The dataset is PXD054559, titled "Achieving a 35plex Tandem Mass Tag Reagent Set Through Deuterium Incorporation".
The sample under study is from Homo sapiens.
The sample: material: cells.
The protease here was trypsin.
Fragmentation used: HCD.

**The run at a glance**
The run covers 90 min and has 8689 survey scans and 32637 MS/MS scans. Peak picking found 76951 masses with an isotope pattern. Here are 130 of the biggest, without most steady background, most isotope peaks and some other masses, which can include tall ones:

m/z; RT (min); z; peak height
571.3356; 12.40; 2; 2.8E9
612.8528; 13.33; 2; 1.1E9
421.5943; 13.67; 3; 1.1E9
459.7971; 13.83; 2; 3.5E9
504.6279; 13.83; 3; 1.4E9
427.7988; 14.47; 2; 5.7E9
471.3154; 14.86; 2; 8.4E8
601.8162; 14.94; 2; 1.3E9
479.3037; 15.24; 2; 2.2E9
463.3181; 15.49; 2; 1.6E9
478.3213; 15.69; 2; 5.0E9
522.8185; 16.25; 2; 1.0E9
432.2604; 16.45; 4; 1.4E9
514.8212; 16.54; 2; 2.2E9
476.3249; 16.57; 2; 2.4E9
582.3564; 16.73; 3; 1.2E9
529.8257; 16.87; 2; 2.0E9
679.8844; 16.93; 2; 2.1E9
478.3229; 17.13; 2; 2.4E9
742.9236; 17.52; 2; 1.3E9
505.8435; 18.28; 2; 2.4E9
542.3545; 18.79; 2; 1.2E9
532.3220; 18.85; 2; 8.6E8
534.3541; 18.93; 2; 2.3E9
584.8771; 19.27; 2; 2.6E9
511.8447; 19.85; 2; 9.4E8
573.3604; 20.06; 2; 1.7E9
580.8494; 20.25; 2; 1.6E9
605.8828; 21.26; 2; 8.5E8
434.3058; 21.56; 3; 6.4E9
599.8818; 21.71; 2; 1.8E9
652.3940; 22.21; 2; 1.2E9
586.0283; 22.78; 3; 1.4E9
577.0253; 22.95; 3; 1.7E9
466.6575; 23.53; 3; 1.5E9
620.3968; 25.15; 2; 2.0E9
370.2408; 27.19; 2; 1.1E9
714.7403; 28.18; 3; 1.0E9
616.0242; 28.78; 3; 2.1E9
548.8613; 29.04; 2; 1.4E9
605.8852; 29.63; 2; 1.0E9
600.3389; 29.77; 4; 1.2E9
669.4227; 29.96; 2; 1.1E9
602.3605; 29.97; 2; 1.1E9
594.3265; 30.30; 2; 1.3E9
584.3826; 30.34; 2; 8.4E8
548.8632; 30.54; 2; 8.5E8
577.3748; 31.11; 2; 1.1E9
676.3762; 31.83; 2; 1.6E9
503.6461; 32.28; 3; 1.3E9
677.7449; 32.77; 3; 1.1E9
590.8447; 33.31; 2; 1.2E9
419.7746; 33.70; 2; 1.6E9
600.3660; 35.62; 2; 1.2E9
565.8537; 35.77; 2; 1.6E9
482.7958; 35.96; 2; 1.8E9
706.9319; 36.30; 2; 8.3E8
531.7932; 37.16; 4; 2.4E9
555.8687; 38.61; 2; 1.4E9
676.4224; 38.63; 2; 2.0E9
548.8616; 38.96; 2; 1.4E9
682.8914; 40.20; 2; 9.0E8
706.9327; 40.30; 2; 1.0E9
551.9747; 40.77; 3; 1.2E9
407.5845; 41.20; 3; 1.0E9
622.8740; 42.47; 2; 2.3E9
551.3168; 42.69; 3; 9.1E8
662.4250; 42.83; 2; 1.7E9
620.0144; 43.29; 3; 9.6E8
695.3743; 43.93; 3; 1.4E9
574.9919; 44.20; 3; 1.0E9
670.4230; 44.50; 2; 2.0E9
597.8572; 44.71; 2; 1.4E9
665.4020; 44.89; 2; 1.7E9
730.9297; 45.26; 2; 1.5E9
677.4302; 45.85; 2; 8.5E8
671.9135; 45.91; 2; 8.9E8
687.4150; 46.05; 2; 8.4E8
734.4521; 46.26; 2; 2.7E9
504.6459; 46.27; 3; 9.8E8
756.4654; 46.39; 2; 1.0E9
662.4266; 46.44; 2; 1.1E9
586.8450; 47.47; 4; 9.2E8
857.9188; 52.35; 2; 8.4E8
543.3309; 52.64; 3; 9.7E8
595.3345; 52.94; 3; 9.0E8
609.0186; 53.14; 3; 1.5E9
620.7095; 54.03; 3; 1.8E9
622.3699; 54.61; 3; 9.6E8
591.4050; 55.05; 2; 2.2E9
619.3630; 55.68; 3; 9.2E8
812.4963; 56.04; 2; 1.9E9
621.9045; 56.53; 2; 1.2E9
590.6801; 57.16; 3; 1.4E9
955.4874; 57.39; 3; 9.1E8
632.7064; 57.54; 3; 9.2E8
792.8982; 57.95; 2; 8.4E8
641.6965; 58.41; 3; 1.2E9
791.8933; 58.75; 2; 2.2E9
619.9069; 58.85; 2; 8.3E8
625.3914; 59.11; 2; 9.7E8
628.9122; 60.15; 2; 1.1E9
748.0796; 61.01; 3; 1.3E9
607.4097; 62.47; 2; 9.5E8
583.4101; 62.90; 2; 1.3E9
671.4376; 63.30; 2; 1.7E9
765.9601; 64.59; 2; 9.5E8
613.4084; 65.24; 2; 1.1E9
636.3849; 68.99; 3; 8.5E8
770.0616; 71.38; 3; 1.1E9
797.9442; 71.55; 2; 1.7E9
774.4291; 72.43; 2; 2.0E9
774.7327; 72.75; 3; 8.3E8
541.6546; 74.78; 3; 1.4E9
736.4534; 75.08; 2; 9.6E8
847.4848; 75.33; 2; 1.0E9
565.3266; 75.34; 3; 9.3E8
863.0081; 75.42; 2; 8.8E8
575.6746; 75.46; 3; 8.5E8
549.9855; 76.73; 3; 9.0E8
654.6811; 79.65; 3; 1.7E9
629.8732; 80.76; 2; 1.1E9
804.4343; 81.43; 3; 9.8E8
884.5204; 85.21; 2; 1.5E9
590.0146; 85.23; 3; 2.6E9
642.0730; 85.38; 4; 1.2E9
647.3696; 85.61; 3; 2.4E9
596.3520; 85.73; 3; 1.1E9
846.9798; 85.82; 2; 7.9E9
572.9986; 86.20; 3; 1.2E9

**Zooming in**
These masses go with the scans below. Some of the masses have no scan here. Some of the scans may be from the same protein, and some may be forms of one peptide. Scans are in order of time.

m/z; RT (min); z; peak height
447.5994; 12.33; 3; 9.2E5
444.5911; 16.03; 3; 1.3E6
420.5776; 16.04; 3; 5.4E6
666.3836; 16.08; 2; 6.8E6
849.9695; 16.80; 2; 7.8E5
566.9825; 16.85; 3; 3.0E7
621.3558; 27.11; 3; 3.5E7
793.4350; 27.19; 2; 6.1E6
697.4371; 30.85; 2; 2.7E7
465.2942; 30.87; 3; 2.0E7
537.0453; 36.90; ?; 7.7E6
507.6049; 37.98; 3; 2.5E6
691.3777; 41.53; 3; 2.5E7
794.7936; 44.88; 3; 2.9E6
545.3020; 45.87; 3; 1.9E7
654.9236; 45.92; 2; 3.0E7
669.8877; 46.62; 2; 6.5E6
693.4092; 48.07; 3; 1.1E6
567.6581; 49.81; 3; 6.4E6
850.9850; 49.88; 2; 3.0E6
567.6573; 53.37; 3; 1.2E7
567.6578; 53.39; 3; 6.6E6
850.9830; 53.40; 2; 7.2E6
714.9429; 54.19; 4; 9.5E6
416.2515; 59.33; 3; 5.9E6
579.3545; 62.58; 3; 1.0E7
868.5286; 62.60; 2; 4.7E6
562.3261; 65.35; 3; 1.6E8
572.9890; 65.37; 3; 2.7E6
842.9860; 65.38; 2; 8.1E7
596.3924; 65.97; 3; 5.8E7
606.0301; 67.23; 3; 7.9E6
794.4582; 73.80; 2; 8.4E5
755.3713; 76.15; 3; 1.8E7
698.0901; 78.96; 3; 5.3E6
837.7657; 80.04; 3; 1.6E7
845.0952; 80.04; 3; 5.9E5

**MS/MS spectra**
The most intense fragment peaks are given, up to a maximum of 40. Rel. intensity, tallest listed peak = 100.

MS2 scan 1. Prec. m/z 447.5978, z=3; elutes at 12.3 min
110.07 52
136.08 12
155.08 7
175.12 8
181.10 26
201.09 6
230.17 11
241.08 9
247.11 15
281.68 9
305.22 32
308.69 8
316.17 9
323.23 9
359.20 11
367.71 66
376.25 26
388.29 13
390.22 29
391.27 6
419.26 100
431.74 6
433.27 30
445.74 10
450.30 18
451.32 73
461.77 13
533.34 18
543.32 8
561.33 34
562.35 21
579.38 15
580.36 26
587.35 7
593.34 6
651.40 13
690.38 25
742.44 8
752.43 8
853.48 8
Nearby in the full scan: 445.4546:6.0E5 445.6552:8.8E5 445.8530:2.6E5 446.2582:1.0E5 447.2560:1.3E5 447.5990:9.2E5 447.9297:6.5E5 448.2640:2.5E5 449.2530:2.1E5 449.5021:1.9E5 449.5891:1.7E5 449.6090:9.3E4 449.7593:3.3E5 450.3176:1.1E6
Possible sequences:
* (tmtpro)-AGQEAEK(tmtpro) [90%]
Protein: Cyclin-dependent kinase 13 (CDK13, Q14004)
Assignments: y2-H2O^2 (281.68) | whole tag (305.22) | b1 (376.25) | b2 (433.27) | y1 (451.32) | a3 (533.34) | b3-H2O (543.32) | b3 (561.33) | y2-H2O (562.35) | y2 (580.36) | y3 (651.40) | b4 (690.38)

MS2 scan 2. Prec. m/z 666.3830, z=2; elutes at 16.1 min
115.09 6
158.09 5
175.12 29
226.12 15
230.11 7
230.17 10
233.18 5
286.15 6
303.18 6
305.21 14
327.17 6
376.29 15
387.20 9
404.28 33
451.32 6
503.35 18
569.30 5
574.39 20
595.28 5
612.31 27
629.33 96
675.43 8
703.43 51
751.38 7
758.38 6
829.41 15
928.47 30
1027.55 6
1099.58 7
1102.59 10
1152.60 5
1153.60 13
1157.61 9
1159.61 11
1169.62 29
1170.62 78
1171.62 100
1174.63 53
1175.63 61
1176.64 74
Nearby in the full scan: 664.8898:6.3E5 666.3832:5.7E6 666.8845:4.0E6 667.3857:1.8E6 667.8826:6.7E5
Possible sequences:
* (tmtpro)-VVAEPQTQR [99%]
Protein: La-related protein 4B (LARP4B, Q92615)
Assignments: y1-NH3 (158.09) | y1 (175.12) | y2-NH3 (286.15) | y2 (303.18) | whole tag (305.21) | int(PQT) (327.17) | a1 (376.29) | y3-NH3 (387.20) | b1 (404.28) | b2 (503.35) | b3 (574.39) | y5-NH3 (612.31) | y5 (629.33) | a4 (675.43) | b4 (703.43) | y6 (758.38) | y7 (829.41) | y8 (928.47)

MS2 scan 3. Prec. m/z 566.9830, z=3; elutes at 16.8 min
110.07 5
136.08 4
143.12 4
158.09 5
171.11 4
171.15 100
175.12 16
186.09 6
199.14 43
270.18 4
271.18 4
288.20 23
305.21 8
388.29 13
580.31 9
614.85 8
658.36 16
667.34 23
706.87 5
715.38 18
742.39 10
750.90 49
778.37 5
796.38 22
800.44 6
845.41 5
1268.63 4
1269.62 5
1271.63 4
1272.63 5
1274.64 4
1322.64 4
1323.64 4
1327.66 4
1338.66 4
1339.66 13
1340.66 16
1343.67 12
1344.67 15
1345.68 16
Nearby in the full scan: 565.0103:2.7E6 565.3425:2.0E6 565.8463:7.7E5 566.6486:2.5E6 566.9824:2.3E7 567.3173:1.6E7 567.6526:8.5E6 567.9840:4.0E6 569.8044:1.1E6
Possible sequences:
* VVANSK(tmtpro)ESYELR [99%]
Protein: Large ribosomal subunit protein eL22 (RPL22, P35268)
Assignments: Imm-Y (136.08) | int(VA-CO) (143.12) | y1-NH3 (158.09) | int(VA) (171.11) | a2 (171.15) | y1 (175.12) | int(AN) (186.09) | b2 (199.14) | b3 (270.18) | y2-NH3 (271.18) | y2 (288.20) | whole tag (305.21) | y4 (580.31) | y7^2 (614.85) | y8^2 (658.36) | y5 (667.34) | y9-NH3^2 (706.87) | y9^2 (715.38) | y10-NH3^2 (742.39) | y10^2 (750.90) | y6-H2O (778.37) | y6 (796.38) | y11^2 (800.44)

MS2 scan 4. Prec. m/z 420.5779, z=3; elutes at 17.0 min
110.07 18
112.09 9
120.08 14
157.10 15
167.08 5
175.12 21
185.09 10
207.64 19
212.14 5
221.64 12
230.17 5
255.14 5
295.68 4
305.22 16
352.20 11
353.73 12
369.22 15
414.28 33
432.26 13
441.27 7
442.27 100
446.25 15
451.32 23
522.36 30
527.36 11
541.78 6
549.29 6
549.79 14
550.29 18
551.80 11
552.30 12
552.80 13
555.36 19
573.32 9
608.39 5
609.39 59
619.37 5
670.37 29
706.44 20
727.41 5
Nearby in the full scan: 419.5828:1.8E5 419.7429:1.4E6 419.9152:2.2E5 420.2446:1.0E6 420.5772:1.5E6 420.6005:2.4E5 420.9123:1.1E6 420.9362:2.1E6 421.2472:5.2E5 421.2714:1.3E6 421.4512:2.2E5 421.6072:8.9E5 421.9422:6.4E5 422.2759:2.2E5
Possible sequences:
* (tmtpro)-ERPGFPPR [98%]
Protein: Ras GTPase-activating protein-binding protein 2 (G3BP2, Q9UN86)
Assignments: Imm-R-NH3 (112.09) | Imm-F (120.08) | y1 (175.12) | y2-NH3 (255.14) | b2^2 (295.68) | whole tag (305.22) | y3-NH3 (352.20) | y3 (369.22) | b5^2 (446.25) | y5 (573.32) | y6 (670.37) | b4-NH3 (727.41)

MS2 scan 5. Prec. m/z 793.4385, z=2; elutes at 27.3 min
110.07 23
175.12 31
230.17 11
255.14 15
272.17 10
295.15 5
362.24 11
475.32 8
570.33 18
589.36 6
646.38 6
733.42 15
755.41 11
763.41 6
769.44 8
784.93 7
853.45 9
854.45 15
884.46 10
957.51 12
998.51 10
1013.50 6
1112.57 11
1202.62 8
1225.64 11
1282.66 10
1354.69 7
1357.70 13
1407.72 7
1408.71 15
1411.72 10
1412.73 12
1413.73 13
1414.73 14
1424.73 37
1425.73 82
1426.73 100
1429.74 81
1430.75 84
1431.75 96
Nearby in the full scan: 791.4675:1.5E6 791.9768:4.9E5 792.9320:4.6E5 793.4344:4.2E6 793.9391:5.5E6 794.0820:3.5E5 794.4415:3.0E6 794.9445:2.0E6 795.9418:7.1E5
Possible sequences:
* (tmtpro)-GGGLGSPGEGGALPR [99%]
Protein: Cytoplasmic tRNA 2-thiolation protein 1 (CTU1, Q7Z7A3)
Assignments: y1 (175.12) | y2-NH3 (255.14) | y2 (272.17) | b1 (362.24) | y6 (570.33) | b4 (589.36) | b5 (646.38) | b6 (733.42) | y9 (853.45) | b11-H2O (1112.57)

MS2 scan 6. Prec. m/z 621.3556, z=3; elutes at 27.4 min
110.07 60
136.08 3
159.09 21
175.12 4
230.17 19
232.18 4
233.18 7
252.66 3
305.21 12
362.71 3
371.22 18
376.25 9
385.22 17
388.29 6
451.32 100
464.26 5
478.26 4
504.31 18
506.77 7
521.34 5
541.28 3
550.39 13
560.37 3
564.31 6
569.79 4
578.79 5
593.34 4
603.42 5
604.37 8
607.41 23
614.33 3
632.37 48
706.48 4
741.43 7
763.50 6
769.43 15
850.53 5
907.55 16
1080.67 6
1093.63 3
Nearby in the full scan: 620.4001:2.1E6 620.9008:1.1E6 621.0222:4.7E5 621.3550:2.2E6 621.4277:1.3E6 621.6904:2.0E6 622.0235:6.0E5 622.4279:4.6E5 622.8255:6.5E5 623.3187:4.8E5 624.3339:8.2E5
Possible sequences:
* (tmtpro)-AQQHWGSGVGVK(tmtpro) [99%]
Protein: DNA polymerase delta subunit 2 (POLD2, P49005)
Assignments: Imm-H (110.07) | Imm-W (159.09) | whole tag (305.21) | b1 (376.25) | b4^2 (385.22) | y1 (451.32) | b5^2 (478.26) | b2 (504.31) | b6^2 (506.77) | b7-H2O^2 (541.28) | y2 (550.39) | b8-H2O^2 (569.79) | b8^2 (578.79) | a3 (604.37) | y3 (607.41) | b3 (632.37) | y4 (706.48) | a4 (741.43) | y5 (763.50) | b4 (769.43) | y6 (850.53) | y7 (907.55) | y8 (1093.63)

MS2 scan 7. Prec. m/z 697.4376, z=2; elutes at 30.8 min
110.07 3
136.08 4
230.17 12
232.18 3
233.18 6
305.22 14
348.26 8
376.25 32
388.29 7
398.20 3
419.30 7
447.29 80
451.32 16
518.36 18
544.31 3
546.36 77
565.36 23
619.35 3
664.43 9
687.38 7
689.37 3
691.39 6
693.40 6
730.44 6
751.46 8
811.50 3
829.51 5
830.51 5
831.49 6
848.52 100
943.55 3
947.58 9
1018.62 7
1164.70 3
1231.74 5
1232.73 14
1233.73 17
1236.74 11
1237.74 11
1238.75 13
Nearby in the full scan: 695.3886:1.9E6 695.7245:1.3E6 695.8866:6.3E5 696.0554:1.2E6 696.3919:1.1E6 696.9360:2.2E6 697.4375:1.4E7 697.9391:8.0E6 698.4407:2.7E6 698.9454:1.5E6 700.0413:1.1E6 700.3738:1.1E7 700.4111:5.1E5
Possible sequences:
* (tmtpro)-AAVPSVNK(tmtpro) [99%]
Protein: Protein MANBAL (MANBAL, Q9NQG1)
Assignments: whole tag (305.22) | a1 (348.26) | b1 (376.25) | int(PSVN) (398.20) | a2 (419.30) | b2 (447.29) | y1 (451.32) | a3 (518.36) | b3 (546.36) | y2 (565.36) | y3 (664.43) | b5 (730.44) | y4 (751.46) | b6-H2O (811.50) | b6 (829.51) | y5-H2O (830.51) | y5-NH3 (831.49) | y5 (848.52) | b7 (943.55) | y6 (947.58) | y7 (1018.62)

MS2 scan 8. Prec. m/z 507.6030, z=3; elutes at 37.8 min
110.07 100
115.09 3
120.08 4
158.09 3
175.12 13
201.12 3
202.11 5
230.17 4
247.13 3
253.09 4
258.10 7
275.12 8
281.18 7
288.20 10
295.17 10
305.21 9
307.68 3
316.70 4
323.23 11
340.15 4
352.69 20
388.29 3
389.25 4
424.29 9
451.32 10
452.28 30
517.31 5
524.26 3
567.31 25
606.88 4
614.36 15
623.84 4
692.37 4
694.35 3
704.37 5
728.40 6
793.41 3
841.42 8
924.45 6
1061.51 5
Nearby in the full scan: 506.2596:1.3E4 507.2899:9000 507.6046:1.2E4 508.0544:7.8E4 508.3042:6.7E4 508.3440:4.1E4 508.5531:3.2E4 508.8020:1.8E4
Possible sequences:
* (tmtpro)-FDPENPQTLR [90%]
Protein: RNA-binding protein with multiple splicing 2 (RBPMS2, Q6ZRY4)
Assignments: Imm-F (120.08) | y1-NH3 (158.09) | y1 (175.12) | y2 (288.20) | whole tag (305.21) | y5^2 (307.68) | y3 (389.25) | a1 (424.29) | b1 (452.28) | y4 (517.31) | b2 (567.31) | y5 (614.36) | y6 (728.40) | b4 (793.41)

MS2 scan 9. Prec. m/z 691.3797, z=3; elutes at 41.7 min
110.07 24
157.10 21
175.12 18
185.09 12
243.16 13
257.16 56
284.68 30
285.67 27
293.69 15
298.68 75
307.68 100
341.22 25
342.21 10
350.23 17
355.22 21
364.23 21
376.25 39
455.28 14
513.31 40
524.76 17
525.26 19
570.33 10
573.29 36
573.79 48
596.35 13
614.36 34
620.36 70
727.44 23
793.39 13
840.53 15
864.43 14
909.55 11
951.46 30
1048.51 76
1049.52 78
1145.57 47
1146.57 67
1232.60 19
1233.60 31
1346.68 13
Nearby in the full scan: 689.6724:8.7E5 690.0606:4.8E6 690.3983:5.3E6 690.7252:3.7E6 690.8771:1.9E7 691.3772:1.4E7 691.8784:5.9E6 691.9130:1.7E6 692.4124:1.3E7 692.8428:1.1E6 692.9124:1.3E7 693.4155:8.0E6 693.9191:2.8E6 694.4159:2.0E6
Possible sequences:
* (tmtpro)-AHTLLSPPSANNATFAR [99%]
Protein: DNA polymerase delta subunit 2 (POLD2, P49005)
Assignments: Imm-H (110.07) | int(SP-CO) (157.10) | y1 (175.12) | int(SP) (185.09) | b2^2 (257.16) | b3-H2O^2 (298.68) | b3^2 (307.68) | b4-H2O^2 (355.22) | b4^2 (364.23) | b1 (376.25) | b6-H2O^2 (455.28) | b2 (513.31) | y10^2 (524.76) | y10^2+i (525.26) | y11^2 (573.29) | y11^2+i (573.79) | b3-H2O (596.35) | b3 (614.36) | b4 (727.44) | y7 (793.39) | b5 (840.53) | y8 (864.43) | b6-H2O (909.55) | y9 (951.46) | y10 (1048.51) | y10+i (1049.52) | y11 (1145.57) | y12 (1232.60)

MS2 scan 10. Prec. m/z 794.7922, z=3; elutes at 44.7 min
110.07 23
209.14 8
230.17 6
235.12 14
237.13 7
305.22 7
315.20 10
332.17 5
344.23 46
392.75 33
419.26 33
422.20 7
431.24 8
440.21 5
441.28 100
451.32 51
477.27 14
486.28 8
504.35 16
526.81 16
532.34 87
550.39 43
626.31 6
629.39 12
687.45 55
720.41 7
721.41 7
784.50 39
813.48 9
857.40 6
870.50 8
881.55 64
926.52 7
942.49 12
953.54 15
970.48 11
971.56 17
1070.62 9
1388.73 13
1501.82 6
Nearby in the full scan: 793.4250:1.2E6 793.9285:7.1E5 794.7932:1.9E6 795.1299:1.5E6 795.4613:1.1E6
Possible sequences:
* (tmtpro)-NLPPSGTVSSSGIPPHVK(tmtpro) [99%]
Protein: Ras GTPase-activating protein-binding protein 2 (G3BP2, Q9UN86)
Assignments: Imm-H (110.07) | int(HV-CO) (209.14) | int(PH) (235.12) | int(HV) (237.13) | whole tag (305.22) | int(PPH) (332.17) | y3^2 (344.23) | y4^2 (392.75) | b1 (419.26) | int(PPHV) (431.24) | int(PPSGT) (440.21) | y5^2 (441.28) | y1 (451.32) | a2 (504.35) | b2 (532.34) | y2 (550.39) | b3 (629.39) | y3 (687.45) | y4 (784.50) | b5 (813.48) | b6 (870.50) | y5 (881.55) | b7-H2O (953.54) | b7 (971.56) | b8 (1070.62) | b12 (1388.73) | b13 (1501.82)

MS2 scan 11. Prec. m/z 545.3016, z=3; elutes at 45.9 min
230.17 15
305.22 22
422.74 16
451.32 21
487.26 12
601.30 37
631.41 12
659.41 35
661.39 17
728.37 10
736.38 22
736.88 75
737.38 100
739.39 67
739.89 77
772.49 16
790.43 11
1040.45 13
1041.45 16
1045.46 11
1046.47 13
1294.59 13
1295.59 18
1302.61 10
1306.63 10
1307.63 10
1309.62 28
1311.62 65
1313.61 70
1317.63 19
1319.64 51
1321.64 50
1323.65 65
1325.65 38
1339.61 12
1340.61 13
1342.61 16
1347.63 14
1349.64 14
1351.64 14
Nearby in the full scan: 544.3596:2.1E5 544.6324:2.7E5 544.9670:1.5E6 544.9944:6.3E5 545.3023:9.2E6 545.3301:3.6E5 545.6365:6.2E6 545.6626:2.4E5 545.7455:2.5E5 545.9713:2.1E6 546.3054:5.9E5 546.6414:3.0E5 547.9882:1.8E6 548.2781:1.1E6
Possible sequences: no confident match

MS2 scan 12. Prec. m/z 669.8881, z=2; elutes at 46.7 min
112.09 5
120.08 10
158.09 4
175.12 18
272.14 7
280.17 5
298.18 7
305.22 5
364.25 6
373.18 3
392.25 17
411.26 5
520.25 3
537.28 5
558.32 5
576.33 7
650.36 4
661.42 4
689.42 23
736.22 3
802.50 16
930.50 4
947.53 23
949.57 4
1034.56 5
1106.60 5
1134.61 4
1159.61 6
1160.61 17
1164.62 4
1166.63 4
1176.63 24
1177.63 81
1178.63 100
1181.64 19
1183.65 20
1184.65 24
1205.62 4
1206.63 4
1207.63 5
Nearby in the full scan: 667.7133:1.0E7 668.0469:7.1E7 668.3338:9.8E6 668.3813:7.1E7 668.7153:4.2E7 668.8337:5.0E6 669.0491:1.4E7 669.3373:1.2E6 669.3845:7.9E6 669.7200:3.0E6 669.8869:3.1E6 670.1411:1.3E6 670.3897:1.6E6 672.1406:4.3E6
Possible sequences:
* (tmtpro)-SPSLIFTNR [99%]
Protein: Low-density lipoprotein receptor-related protein 8 (LRP8, Q14114)
Assignments: Imm-R-NH3 (112.09) | Imm-F (120.08) | y1-NH3 (158.09) | y1 (175.12) | y2-NH3 (272.14) | int(PSL-H2O) (280.17) | int(PSL) (298.18) | whole tag (305.22) | a1 (364.25) | y3-NH3 (373.18) | b1 (392.25) | int(PSLI) (411.26) | y4-NH3 (520.25) | y4 (537.28) | b3-H2O (558.32) | b3 (576.33) | y5 (650.36) | a4 (661.42) | b4 (689.42) | b5 (802.50) | y8-NH3 (930.50) | y8 (947.53) | b6 (949.57)

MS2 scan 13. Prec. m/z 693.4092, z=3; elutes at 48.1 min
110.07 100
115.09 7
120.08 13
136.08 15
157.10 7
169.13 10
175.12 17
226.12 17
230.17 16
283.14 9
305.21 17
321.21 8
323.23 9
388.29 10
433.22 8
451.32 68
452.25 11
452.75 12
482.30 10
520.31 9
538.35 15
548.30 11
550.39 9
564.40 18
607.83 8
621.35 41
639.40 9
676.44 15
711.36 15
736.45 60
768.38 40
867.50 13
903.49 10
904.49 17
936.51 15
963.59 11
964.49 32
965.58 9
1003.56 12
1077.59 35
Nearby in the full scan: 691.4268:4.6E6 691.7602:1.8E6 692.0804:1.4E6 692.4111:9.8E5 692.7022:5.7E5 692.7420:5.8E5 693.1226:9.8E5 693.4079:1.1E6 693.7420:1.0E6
Possible sequences:
* (tmtpro)-TNTPQGVLPSSQLK(tmtpro) [90%]
Protein: Cyclin-dependent kinase 13 (CDK13, Q14004)
Assignments: int(PQG) (283.14) | whole tag (305.21) | y1 (451.32) | b2 (520.31) | y2 (564.40) | b3 (621.35) | b6 (903.49) | y6 (963.59)
Another precursor seems to contribute: (tmtpro)-NEYGPVLHMPTSK(tmtpro) (3+), giving y2 (538.35) | b2 (548.30) | y3 (639.40) | b3 (711.36) | y4 (736.45) | b4 (768.38) | y5 (867.50) | b7 (1077.59)

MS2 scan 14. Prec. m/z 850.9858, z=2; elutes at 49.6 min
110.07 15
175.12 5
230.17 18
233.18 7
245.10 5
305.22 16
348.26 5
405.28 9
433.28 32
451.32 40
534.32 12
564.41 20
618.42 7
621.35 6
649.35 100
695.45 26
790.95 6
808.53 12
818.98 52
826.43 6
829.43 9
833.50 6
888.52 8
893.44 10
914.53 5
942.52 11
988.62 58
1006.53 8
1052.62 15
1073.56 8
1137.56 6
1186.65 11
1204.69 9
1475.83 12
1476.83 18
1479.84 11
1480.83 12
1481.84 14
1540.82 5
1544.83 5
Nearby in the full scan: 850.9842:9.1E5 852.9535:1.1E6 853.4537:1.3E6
Possible sequences:
* (tmtpro)-QTDPM(ox)IMLK(tmtpro) [99%]
Protein: WD40 repeat-containing protein SMU1 (SMU1, Q2TAY7)
Assignments: int(PM(ox)) (245.10) | whole tag (305.22) | a1 (405.28) | b1 (433.28) | y1 (451.32) | b2 (534.32) | y2 (564.41) | a3 (621.35) | b3 (649.35) | y3 (695.45) | y4 (808.53) | p-CH4SO^2 (818.98) | b5 (893.44) | b6-CH4SO (942.52) | y6-CH4SO (988.62) | b6 (1006.53) | y6 (1052.62) | b7-CH4SO (1073.56) | b7 (1137.56) | b8-CH4SO (1186.65) | y8-CH4SO (1204.69)

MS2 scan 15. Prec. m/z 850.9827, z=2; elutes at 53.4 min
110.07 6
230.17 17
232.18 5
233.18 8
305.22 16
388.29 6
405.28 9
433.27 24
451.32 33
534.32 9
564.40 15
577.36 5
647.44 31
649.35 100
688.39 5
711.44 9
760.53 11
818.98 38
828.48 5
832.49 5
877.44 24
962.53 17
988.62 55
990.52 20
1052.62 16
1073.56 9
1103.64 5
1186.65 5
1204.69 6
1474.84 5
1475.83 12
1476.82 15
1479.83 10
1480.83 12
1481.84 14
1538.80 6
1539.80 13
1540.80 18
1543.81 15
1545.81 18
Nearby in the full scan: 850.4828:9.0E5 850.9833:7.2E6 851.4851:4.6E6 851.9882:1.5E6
The same precursor as scan 14, but 4 min later. A modification may sit on another residue here, which would move the fragments between the two sites. Recurring here: scan 14's b1, b2, b3, y1, y2 and y6.
Possible sequences:
* (tmtpro)-QTDPMIM(ox)LK(tmtpro) [99%]
Protein: WD40 repeat-containing protein SMU1 (SMU1, Q2TAY7)
Assignments: whole tag (305.22) | a1 (405.28) | b1 (433.27) | y1 (451.32) | b2 (534.32) | y2 (564.40) | y3-CH4SO (647.44) | b3 (649.35) | y3 (711.44) | y4-CH4SO (760.53) | p-CH4SO^2 (818.98) | b5 (877.44) | a6 (962.53) | y6-CH4SO (988.62) | b6 (990.52) | y6 (1052.62) | b7-CH4SO (1073.56) | y7-CH4SO (1103.64) | b8-CH4SO (1186.65) | y8-CH4SO (1204.69)

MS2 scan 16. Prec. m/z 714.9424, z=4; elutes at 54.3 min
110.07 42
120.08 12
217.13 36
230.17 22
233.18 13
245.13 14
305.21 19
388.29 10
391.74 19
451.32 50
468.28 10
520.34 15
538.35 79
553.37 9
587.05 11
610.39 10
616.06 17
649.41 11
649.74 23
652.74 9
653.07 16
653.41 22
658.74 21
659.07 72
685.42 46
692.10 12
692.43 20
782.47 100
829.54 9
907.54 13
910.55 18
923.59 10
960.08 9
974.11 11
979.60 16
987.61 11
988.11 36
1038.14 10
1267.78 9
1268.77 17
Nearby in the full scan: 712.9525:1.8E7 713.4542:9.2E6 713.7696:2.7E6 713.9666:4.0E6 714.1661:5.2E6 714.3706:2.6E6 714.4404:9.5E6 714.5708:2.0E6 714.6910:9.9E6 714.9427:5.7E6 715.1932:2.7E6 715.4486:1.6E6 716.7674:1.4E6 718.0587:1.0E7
Possible sequences:
* (tmtpro)-SK(tmtpro)SK(tmtpro)ITVTSEVPFSK(tmtpro) isolated at M+2 [90%]
Protein: Large ribosomal subunit protein eL22 (RPL22, P35268)
Assignments: Imm-F (120.08) | whole tag (305.21) | y4^2 (391.74) | y1 (451.32) | y2-H2O (520.34) | y2 (538.35) | b10^3 (658.74) | b10^3+i (659.07) | y3 (685.42) | y4 (782.47) | b10^2 (987.61) | b10^2+i (988.11)

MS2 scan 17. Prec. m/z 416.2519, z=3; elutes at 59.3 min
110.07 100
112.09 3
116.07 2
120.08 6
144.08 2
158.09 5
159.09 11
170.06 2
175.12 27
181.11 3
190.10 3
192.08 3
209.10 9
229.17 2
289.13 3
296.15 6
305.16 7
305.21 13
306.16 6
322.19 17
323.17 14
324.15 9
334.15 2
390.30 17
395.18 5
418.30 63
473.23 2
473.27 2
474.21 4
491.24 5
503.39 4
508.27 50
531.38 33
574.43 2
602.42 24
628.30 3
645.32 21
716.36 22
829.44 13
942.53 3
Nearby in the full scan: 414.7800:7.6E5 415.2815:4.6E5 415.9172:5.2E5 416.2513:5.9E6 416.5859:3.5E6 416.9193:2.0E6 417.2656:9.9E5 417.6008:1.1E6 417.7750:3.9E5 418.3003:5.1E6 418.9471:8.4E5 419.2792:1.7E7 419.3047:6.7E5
Possible sequences:
* (tmtpro)-LIAHWFR [99%]
Protein: Vacuolar protein sorting-associated protein 11 homolog (VPS11, Q9H270)
Assignments: Imm-H (110.07) | Imm-R-NH3 (112.09) | Imm-F (120.08) | y1-NH3 (158.09) | Imm-W (159.09) | y1 (175.12) | int(AH-CO) (181.11) | int(AH) (209.10) | int(HW-CO) (296.15) | y2-NH3 (305.16) | whole tag (305.21) | int(WF-CO) (306.16) | y2 (322.19) | y4^2 (323.17) | int(HW) (324.15) | int(WF) (334.15) | a1 (390.30) | int(AHW) (395.18) | b1 (418.30) | y3-NH3 (491.24) | a2 (503.39) | y3 (508.27) | b2 (531.38) | a3 (574.43) | b3 (602.42) | y4-NH3 (628.30) | y4 (645.32) | y5 (716.36) | y6 (829.44)

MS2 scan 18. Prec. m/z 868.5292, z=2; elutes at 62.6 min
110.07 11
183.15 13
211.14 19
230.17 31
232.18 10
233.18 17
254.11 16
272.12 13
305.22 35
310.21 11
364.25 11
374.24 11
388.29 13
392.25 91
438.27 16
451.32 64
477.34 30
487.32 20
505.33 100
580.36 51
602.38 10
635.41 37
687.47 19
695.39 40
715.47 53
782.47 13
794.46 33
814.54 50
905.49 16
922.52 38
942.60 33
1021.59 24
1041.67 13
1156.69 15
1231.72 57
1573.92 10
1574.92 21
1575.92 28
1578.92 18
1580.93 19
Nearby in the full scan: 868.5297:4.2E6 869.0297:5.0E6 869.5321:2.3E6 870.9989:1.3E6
Possible sequences:
* (tmtpro)-SLPLVQVDEK(tmtpro) [99%]
Protein: La-related protein 4B (LARP4B, Q92615)
Assignments: int(LP-CO) (183.15) | int(LP) (211.14) | whole tag (305.22) | int(PLV) (310.21) | a1 (364.25) | b1 (392.25) | int(PLVQ) (438.27) | y1 (451.32) | a2 (477.34) | b2-H2O (487.32) | b2 (505.33) | y2 (580.36) | b3 (602.38) | a4 (687.47) | y3 (695.39) | b4 (715.47) | y4 (794.46) | b5 (814.54) | y5-NH3 (905.49) | y5 (922.52) | b6 (942.60) | y6 (1021.59) | b7 (1041.67) | b8 (1156.69) | y8 (1231.72)

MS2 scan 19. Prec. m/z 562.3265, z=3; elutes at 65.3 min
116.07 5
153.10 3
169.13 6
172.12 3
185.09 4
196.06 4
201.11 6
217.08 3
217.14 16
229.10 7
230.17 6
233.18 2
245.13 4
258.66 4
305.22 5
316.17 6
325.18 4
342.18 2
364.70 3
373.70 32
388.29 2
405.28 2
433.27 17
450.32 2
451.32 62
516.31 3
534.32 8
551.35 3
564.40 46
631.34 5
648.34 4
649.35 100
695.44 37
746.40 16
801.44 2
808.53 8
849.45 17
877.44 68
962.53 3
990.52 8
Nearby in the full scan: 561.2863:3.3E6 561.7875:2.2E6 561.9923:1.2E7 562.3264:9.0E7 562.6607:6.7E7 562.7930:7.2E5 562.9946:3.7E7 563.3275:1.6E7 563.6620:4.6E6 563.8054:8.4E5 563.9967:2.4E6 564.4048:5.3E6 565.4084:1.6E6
Against scan 15, this peptide measures about 15.99 Da lighter. The peaks in common include scan 15's b1, b2, b3, b5, b6, y1 and y2. Moved by the same mass: scan 15's y3 to 695.44.
Possible sequences:
* (tmtpro)-QTDPMIMLK(tmtpro) [99%]
Protein: WD40 repeat-containing protein SMU1 (SMU1, Q2TAY7)
Assignments: int(PM-CO) (201.11) | int(TD) (217.08) | int(MI-CO) (217.14) | int(PM) (229.10) | int(MI) (245.13) | whole tag (305.22) | int(PMI) (342.18) | a1 (405.28) | b1 (433.27) | y1 (451.32) | b2-H2O (516.31) | b2 (534.32) | y2 (564.40) | b3-H2O (631.34) | b3 (649.35) | y3 (695.44) | b4 (746.40) | y4 (808.53) | a5 (849.45) | b5 (877.44) | a6 (962.53) | b6 (990.52)

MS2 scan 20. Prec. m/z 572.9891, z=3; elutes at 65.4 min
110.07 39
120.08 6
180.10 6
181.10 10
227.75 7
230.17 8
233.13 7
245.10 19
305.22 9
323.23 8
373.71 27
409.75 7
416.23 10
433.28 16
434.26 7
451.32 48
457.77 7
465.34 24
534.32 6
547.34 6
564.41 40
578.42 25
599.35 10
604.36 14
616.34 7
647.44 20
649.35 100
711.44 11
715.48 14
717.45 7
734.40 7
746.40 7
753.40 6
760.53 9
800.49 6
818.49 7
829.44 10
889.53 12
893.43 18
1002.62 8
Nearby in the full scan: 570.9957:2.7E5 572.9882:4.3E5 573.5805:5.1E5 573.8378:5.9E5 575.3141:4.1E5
Against scan 14, this peptide measures about 15.99 Da heavier. Shared peaks include that scan's b1, b2, b3, b5, y1 and y2. Shifted by that mass: scan 14's y3 to 711.44.
Possible sequences:
* (tmtpro)-QTDPM(ox)IM(ox)LK(tmtpro) [99%]
Protein: WD40 repeat-containing protein SMU1 (SMU1, Q2TAY7)
Assignments: whole tag (305.22) | b1 (433.28) | y1 (451.32) | b2 (534.32) | y2 (564.41) | y3-CH4SO (647.44) | b3 (649.35) | y3 (711.44) | b4 (746.40) | y4-CH4SO (760.53) | b5-CH4SO (829.44) | b5 (893.43)

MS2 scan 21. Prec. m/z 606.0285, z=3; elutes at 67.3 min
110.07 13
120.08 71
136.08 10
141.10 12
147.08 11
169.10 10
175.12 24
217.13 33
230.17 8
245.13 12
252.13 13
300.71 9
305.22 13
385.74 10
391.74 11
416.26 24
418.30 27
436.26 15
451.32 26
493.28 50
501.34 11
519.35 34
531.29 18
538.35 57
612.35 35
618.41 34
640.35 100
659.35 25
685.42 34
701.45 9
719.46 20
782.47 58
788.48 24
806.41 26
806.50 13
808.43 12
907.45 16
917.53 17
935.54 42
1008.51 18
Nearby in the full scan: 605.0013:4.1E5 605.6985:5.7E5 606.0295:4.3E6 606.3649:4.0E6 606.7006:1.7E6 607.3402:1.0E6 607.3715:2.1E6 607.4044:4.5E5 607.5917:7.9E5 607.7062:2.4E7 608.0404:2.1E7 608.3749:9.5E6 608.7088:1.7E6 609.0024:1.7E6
Possible sequences:
* (tmtpro)-ITVTSEVPFSK(tmtpro) [99%]
Protein: Large ribosomal subunit protein eL22 (RPL22, P35268)
Assignments: Imm-F (120.08) | int(PF-CO) (217.13) | int(PF) (245.13) | whole tag (305.22) | y4^2 (391.74) | b1 (418.30) | y1 (451.32) | b2-H2O (501.34) | b2 (519.35) | y2 (538.35) | b3 (618.41) | y3 (685.42) | b4-H2O (701.45) | b4 (719.46) | y4 (782.47) | b5-H2O (788.48) | b5 (806.50) | b6-H2O (917.53) | b6 (935.54)
Another precursor seems to contribute: (tmtpro)-MGFPATTFQDIQR (3+), giving y1 (175.12) | y3 (416.26) | b2 (493.28) | y4 (531.29) | b3 (640.35) | y5 (659.35) | y6 (806.41) | b5 (808.43) | y8 (1008.51)

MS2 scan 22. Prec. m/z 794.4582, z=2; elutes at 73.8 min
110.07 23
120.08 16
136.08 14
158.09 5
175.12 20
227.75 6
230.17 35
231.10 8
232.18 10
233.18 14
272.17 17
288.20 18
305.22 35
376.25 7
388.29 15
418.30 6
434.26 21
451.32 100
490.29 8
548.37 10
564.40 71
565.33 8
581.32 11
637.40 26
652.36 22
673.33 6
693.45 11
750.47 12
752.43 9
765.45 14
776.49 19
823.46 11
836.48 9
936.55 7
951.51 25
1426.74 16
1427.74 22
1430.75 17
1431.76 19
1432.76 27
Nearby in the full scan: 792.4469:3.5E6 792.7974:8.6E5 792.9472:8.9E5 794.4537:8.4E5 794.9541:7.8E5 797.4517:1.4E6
Possible sequences:
* (tmtpro)-EFALADWK(tmtpro) [99%]
Protein: PAN2-PAN3 deadenylation complex catalytic subunit PAN2 (PAN2, Q504Q3)
Assignments: Imm-F (120.08) | whole tag (305.22) | b1 (434.26) | y1 (451.32) | b2 (581.32) | y2 (637.40) | b3 (652.36) | y3 (752.43) | b4 (765.45) | y4 (823.46) | b5 (836.48) | y5 (936.55) | b6 (951.51)

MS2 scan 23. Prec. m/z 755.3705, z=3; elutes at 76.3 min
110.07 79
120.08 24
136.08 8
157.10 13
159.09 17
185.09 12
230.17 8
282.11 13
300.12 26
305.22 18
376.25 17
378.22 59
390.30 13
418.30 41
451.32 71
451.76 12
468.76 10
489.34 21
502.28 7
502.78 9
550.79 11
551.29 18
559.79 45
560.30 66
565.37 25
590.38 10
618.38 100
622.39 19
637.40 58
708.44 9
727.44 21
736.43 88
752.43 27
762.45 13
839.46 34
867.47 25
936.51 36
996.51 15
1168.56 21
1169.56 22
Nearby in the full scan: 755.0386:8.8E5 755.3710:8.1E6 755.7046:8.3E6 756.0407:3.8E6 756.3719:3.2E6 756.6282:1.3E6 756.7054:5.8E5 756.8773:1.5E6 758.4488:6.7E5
Possible sequences:
* (tmtpro)-LFGNMEGDC(cam)PSDWK(tmtpro) [99%]
Protein: Transferrin receptor protein 1 (TFRC, P02786)
Assignments: Imm-F (120.08) | int(PS-CO) (157.10) | Imm-W (159.09) | int(PS) (185.09) | int(PSD-H2O) (282.11) | int(PSD) (300.12) | whole tag (305.22) | a1 (390.30) | b1 (418.30) | y1 (451.32) | y5^2 (468.76) | b2 (565.37) | b3 (622.39) | y2 (637.40) | a4 (708.44) | b4 (736.43) | y3 (752.43) | y4 (839.46) | b5 (867.47) | y5 (936.51) | b6 (996.51) | b8 (1168.56) | b8+i (1169.56)

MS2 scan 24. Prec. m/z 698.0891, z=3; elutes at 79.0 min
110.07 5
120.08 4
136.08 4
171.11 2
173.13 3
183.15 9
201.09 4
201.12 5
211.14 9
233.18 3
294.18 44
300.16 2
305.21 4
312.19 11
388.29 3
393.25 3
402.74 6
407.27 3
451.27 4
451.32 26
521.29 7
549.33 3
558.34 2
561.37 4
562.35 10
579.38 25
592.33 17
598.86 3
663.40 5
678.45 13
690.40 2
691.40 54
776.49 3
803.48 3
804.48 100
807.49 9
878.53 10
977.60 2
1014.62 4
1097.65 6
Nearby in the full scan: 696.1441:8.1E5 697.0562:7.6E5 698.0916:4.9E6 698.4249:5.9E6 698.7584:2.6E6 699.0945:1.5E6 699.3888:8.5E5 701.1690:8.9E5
Possible sequences:
* (tmtpro)-TDAVLPLTVAEVQK(tmtpro) [99%]
Protein: Mesothelin (MSLN, Q13421)
Assignments: int(AV) (171.11) | int(TV-CO) (173.13) | int(LP-CO) (183.15) | int(AE) (201.09) | int(TV) (201.12) | int(LP) (211.14) | int(PLT-H2O) (294.18) | int(VAE) (300.16) | whole tag (305.21) | int(PLT) (312.19) | y1 (451.32) | b2 (521.29) | y2-H2O (561.37) | y2-NH3 (562.35) | y2 (579.38) | b3 (592.33) | a4 (663.40) | y3 (678.45) | b4 (691.40) | a5 (776.49) | b5 (804.48) | y4 (807.49) | y5 (878.53) | y6 (977.60) | b7 (1014.62) | b8-H2O (1097.65)

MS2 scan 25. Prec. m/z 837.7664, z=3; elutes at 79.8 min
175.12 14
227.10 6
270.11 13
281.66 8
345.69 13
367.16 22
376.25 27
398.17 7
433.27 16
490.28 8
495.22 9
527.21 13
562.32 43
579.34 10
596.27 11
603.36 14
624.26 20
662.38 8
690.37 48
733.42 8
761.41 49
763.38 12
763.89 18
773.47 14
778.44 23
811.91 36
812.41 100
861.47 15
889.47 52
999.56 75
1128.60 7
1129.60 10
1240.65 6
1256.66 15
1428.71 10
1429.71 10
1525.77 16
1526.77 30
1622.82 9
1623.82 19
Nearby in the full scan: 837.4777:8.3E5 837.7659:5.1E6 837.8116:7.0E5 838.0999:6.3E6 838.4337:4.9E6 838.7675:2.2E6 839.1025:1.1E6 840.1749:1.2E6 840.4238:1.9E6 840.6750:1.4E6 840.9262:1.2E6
Possible sequences:
* (tmtpro)-AGEQAQPPGDQEPEAVLAMLR [99%]
Protein: Integrator complex assembly factor BRAT1 (BRAT1, Q6PJG6)
Assignments: y1 (175.12) | int(EP) (227.10) | int(PGD) (270.11) | int(PPGD) (367.16) | b1 (376.25) | int(PGDQ) (398.17) | b2 (433.27) | y4 (490.28) | int(PPGDQ) (495.22) | int(PGDQE) (527.21) | b3 (562.32) | y5 (603.36) | int(PPGDQE) (624.26) | a4 (662.38) | b4 (690.37) | a5 (733.42) | b5 (761.41) | y14^2 (763.38) | y14^2+i (763.89) | y7 (773.47) | y15^2 (811.91) | a6 (861.47) | b6 (889.47) | y9 (999.56) | y10 (1128.60) | y11 (1256.66) | y13 (1428.71) | y13+i (1429.71) | y14 (1525.77) | y14+i (1526.77) | y15 (1622.82)

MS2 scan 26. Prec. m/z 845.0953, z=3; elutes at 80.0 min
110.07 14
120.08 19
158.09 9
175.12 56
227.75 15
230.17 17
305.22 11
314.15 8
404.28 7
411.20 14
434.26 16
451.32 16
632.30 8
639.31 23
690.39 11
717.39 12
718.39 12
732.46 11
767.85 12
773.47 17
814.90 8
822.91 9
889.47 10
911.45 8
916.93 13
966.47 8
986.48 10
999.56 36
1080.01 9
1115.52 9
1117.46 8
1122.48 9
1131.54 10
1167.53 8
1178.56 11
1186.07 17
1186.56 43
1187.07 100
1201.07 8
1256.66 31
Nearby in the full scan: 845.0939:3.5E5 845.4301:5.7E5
Possible sequences:
* (tmtpro)-AGEQAQPPGDQEPEAVLAMLR with a sodium ion in place of a proton (+21.982 Da); the site is not settled [40%]
Protein: Integrator complex assembly factor BRAT1 (BRAT1, Q6PJG6), if the peptide is right
Assignments: y1-NH3 (158.09) | y1 (175.12) | whole tag (305.22) | y7 (773.47) | y15^2 (822.91) | b6 (889.47) | y18^2 (986.48) | y9 (999.56) | y11 (1256.66)

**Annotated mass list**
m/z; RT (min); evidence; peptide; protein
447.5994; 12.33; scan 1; (tmtpro)-AGQEAEK(tmtpro); CDK13
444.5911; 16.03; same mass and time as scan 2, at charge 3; (tmtpro)-VVAEPQTQR; LARP4B
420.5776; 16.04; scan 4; (tmtpro)-ERPGFPPR; G3BP2
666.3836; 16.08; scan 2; (tmtpro)-VVAEPQTQR; LARP4B
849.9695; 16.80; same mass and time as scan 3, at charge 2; VVANSK(tmtpro)ESYELR; RPL22
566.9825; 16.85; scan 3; VVANSK(tmtpro)ESYELR; RPL22
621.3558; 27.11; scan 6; (tmtpro)-AQQHWGSGVGVK(tmtpro); POLD2
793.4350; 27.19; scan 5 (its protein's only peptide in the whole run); (tmtpro)-GGGLGSPGEGGALPR; CTU1 (rests on one peptide)
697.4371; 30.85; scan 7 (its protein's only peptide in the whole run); (tmtpro)-AAVPSVNK(tmtpro); MANBAL (rests on one peptide)
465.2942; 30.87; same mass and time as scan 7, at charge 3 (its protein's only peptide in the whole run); (tmtpro)-AAVPSVNK(tmtpro); MANBAL (rests on one peptide)
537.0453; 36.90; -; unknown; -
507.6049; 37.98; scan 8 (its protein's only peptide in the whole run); (tmtpro)-FDPENPQTLR; RBPMS2 (rests on one peptide)
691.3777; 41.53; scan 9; (tmtpro)-AHTLLSPPSANNATFAR; POLD2
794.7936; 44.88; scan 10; (tmtpro)-NLPPSGTVSSSGIPPHVK(tmtpro); G3BP2
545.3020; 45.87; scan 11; unknown; -
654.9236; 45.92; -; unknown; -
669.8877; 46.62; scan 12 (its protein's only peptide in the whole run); (tmtpro)-SPSLIFTNR; LRP8 (rests on one peptide)
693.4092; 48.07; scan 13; (tmtpro)-TNTPQGVLPSSQLK(tmtpro); CDK13
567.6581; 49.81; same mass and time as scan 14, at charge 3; (tmtpro)-QTDPM(ox)IMLK(tmtpro); SMU1
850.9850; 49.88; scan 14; (tmtpro)-QTDPM(ox)IMLK(tmtpro); SMU1
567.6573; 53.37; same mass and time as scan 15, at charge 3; (tmtpro)-QTDPMIM(ox)LK(tmtpro); SMU1
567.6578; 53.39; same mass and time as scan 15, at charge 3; (tmtpro)-QTDPMIM(ox)LK(tmtpro); SMU1
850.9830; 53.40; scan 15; (tmtpro)-QTDPMIM(ox)LK(tmtpro); SMU1
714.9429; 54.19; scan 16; (tmtpro)-SK(tmtpro)SK(tmtpro)ITVTSEVPFSK(tmtpro) isolated at M+2; RPL22
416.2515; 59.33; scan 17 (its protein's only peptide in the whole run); (tmtpro)-LIAHWFR; VPS11 (rests on one peptide)
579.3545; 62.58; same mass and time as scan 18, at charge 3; (tmtpro)-SLPLVQVDEK(tmtpro); LARP4B
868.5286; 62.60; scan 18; (tmtpro)-SLPLVQVDEK(tmtpro); LARP4B
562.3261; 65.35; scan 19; (tmtpro)-QTDPMIMLK(tmtpro); SMU1
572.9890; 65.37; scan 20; (tmtpro)-QTDPM(ox)IM(ox)LK(tmtpro); SMU1
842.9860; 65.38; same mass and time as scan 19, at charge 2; (tmtpro)-QTDPMIMLK(tmtpro); SMU1
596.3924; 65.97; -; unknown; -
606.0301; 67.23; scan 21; (tmtpro)-ITVTSEVPFSK(tmtpro); RPL22
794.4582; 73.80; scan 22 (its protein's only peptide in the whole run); (tmtpro)-EFALADWK(tmtpro); PAN2 (rests on one peptide)
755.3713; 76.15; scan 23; (tmtpro)-LFGNMEGDC(cam)PSDWK(tmtpro); TFRC
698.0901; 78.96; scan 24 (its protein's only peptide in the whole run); (tmtpro)-TDAVLPLTVAEVQK(tmtpro); MSLN (rests on one peptide)
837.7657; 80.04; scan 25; (tmtpro)-AGEQAQPPGDQEPEAVLAMLR; BRAT1
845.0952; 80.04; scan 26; (tmtpro)-AGEQAQPPGDQEPEAVLAMLR and a sodium ion in place of a proton (+21.982 Da), position not fixed by the fragments (only a guess); BRAT1, if the peptide is right

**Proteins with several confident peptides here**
- Scans 1 and 13: 2 peptides of Cyclin-dependent kinase 13 (CDK13, Q14004). These scans cover residues 111-117 and 1056-1069 of its 1512 residues.
- Scans 2 and 18: 2 peptides of La-related protein 4B (LARP4B, Q92615). These scans cover residues 9-17 and 216-225 of its 738 residues.
- Scans 3, 16 and 21: 3 peptides of Large ribosomal subunit protein eL22 (RPL22, P35268). These scans cover residues 66-80 and 102-113 of its 128 residues.
- Scans 4 and 10: 2 peptides of Ras GTPase-activating protein-binding protein 2 (G3BP2, Q9UN86). These scans cover residues 253-270 and 298-305 of its 482 residues.
- Scans 6 and 9: 2 peptides of DNA polymerase delta subunit 2 (POLD2, P49005). These scans cover residues 10-26 and 69-80 of its 469 residues.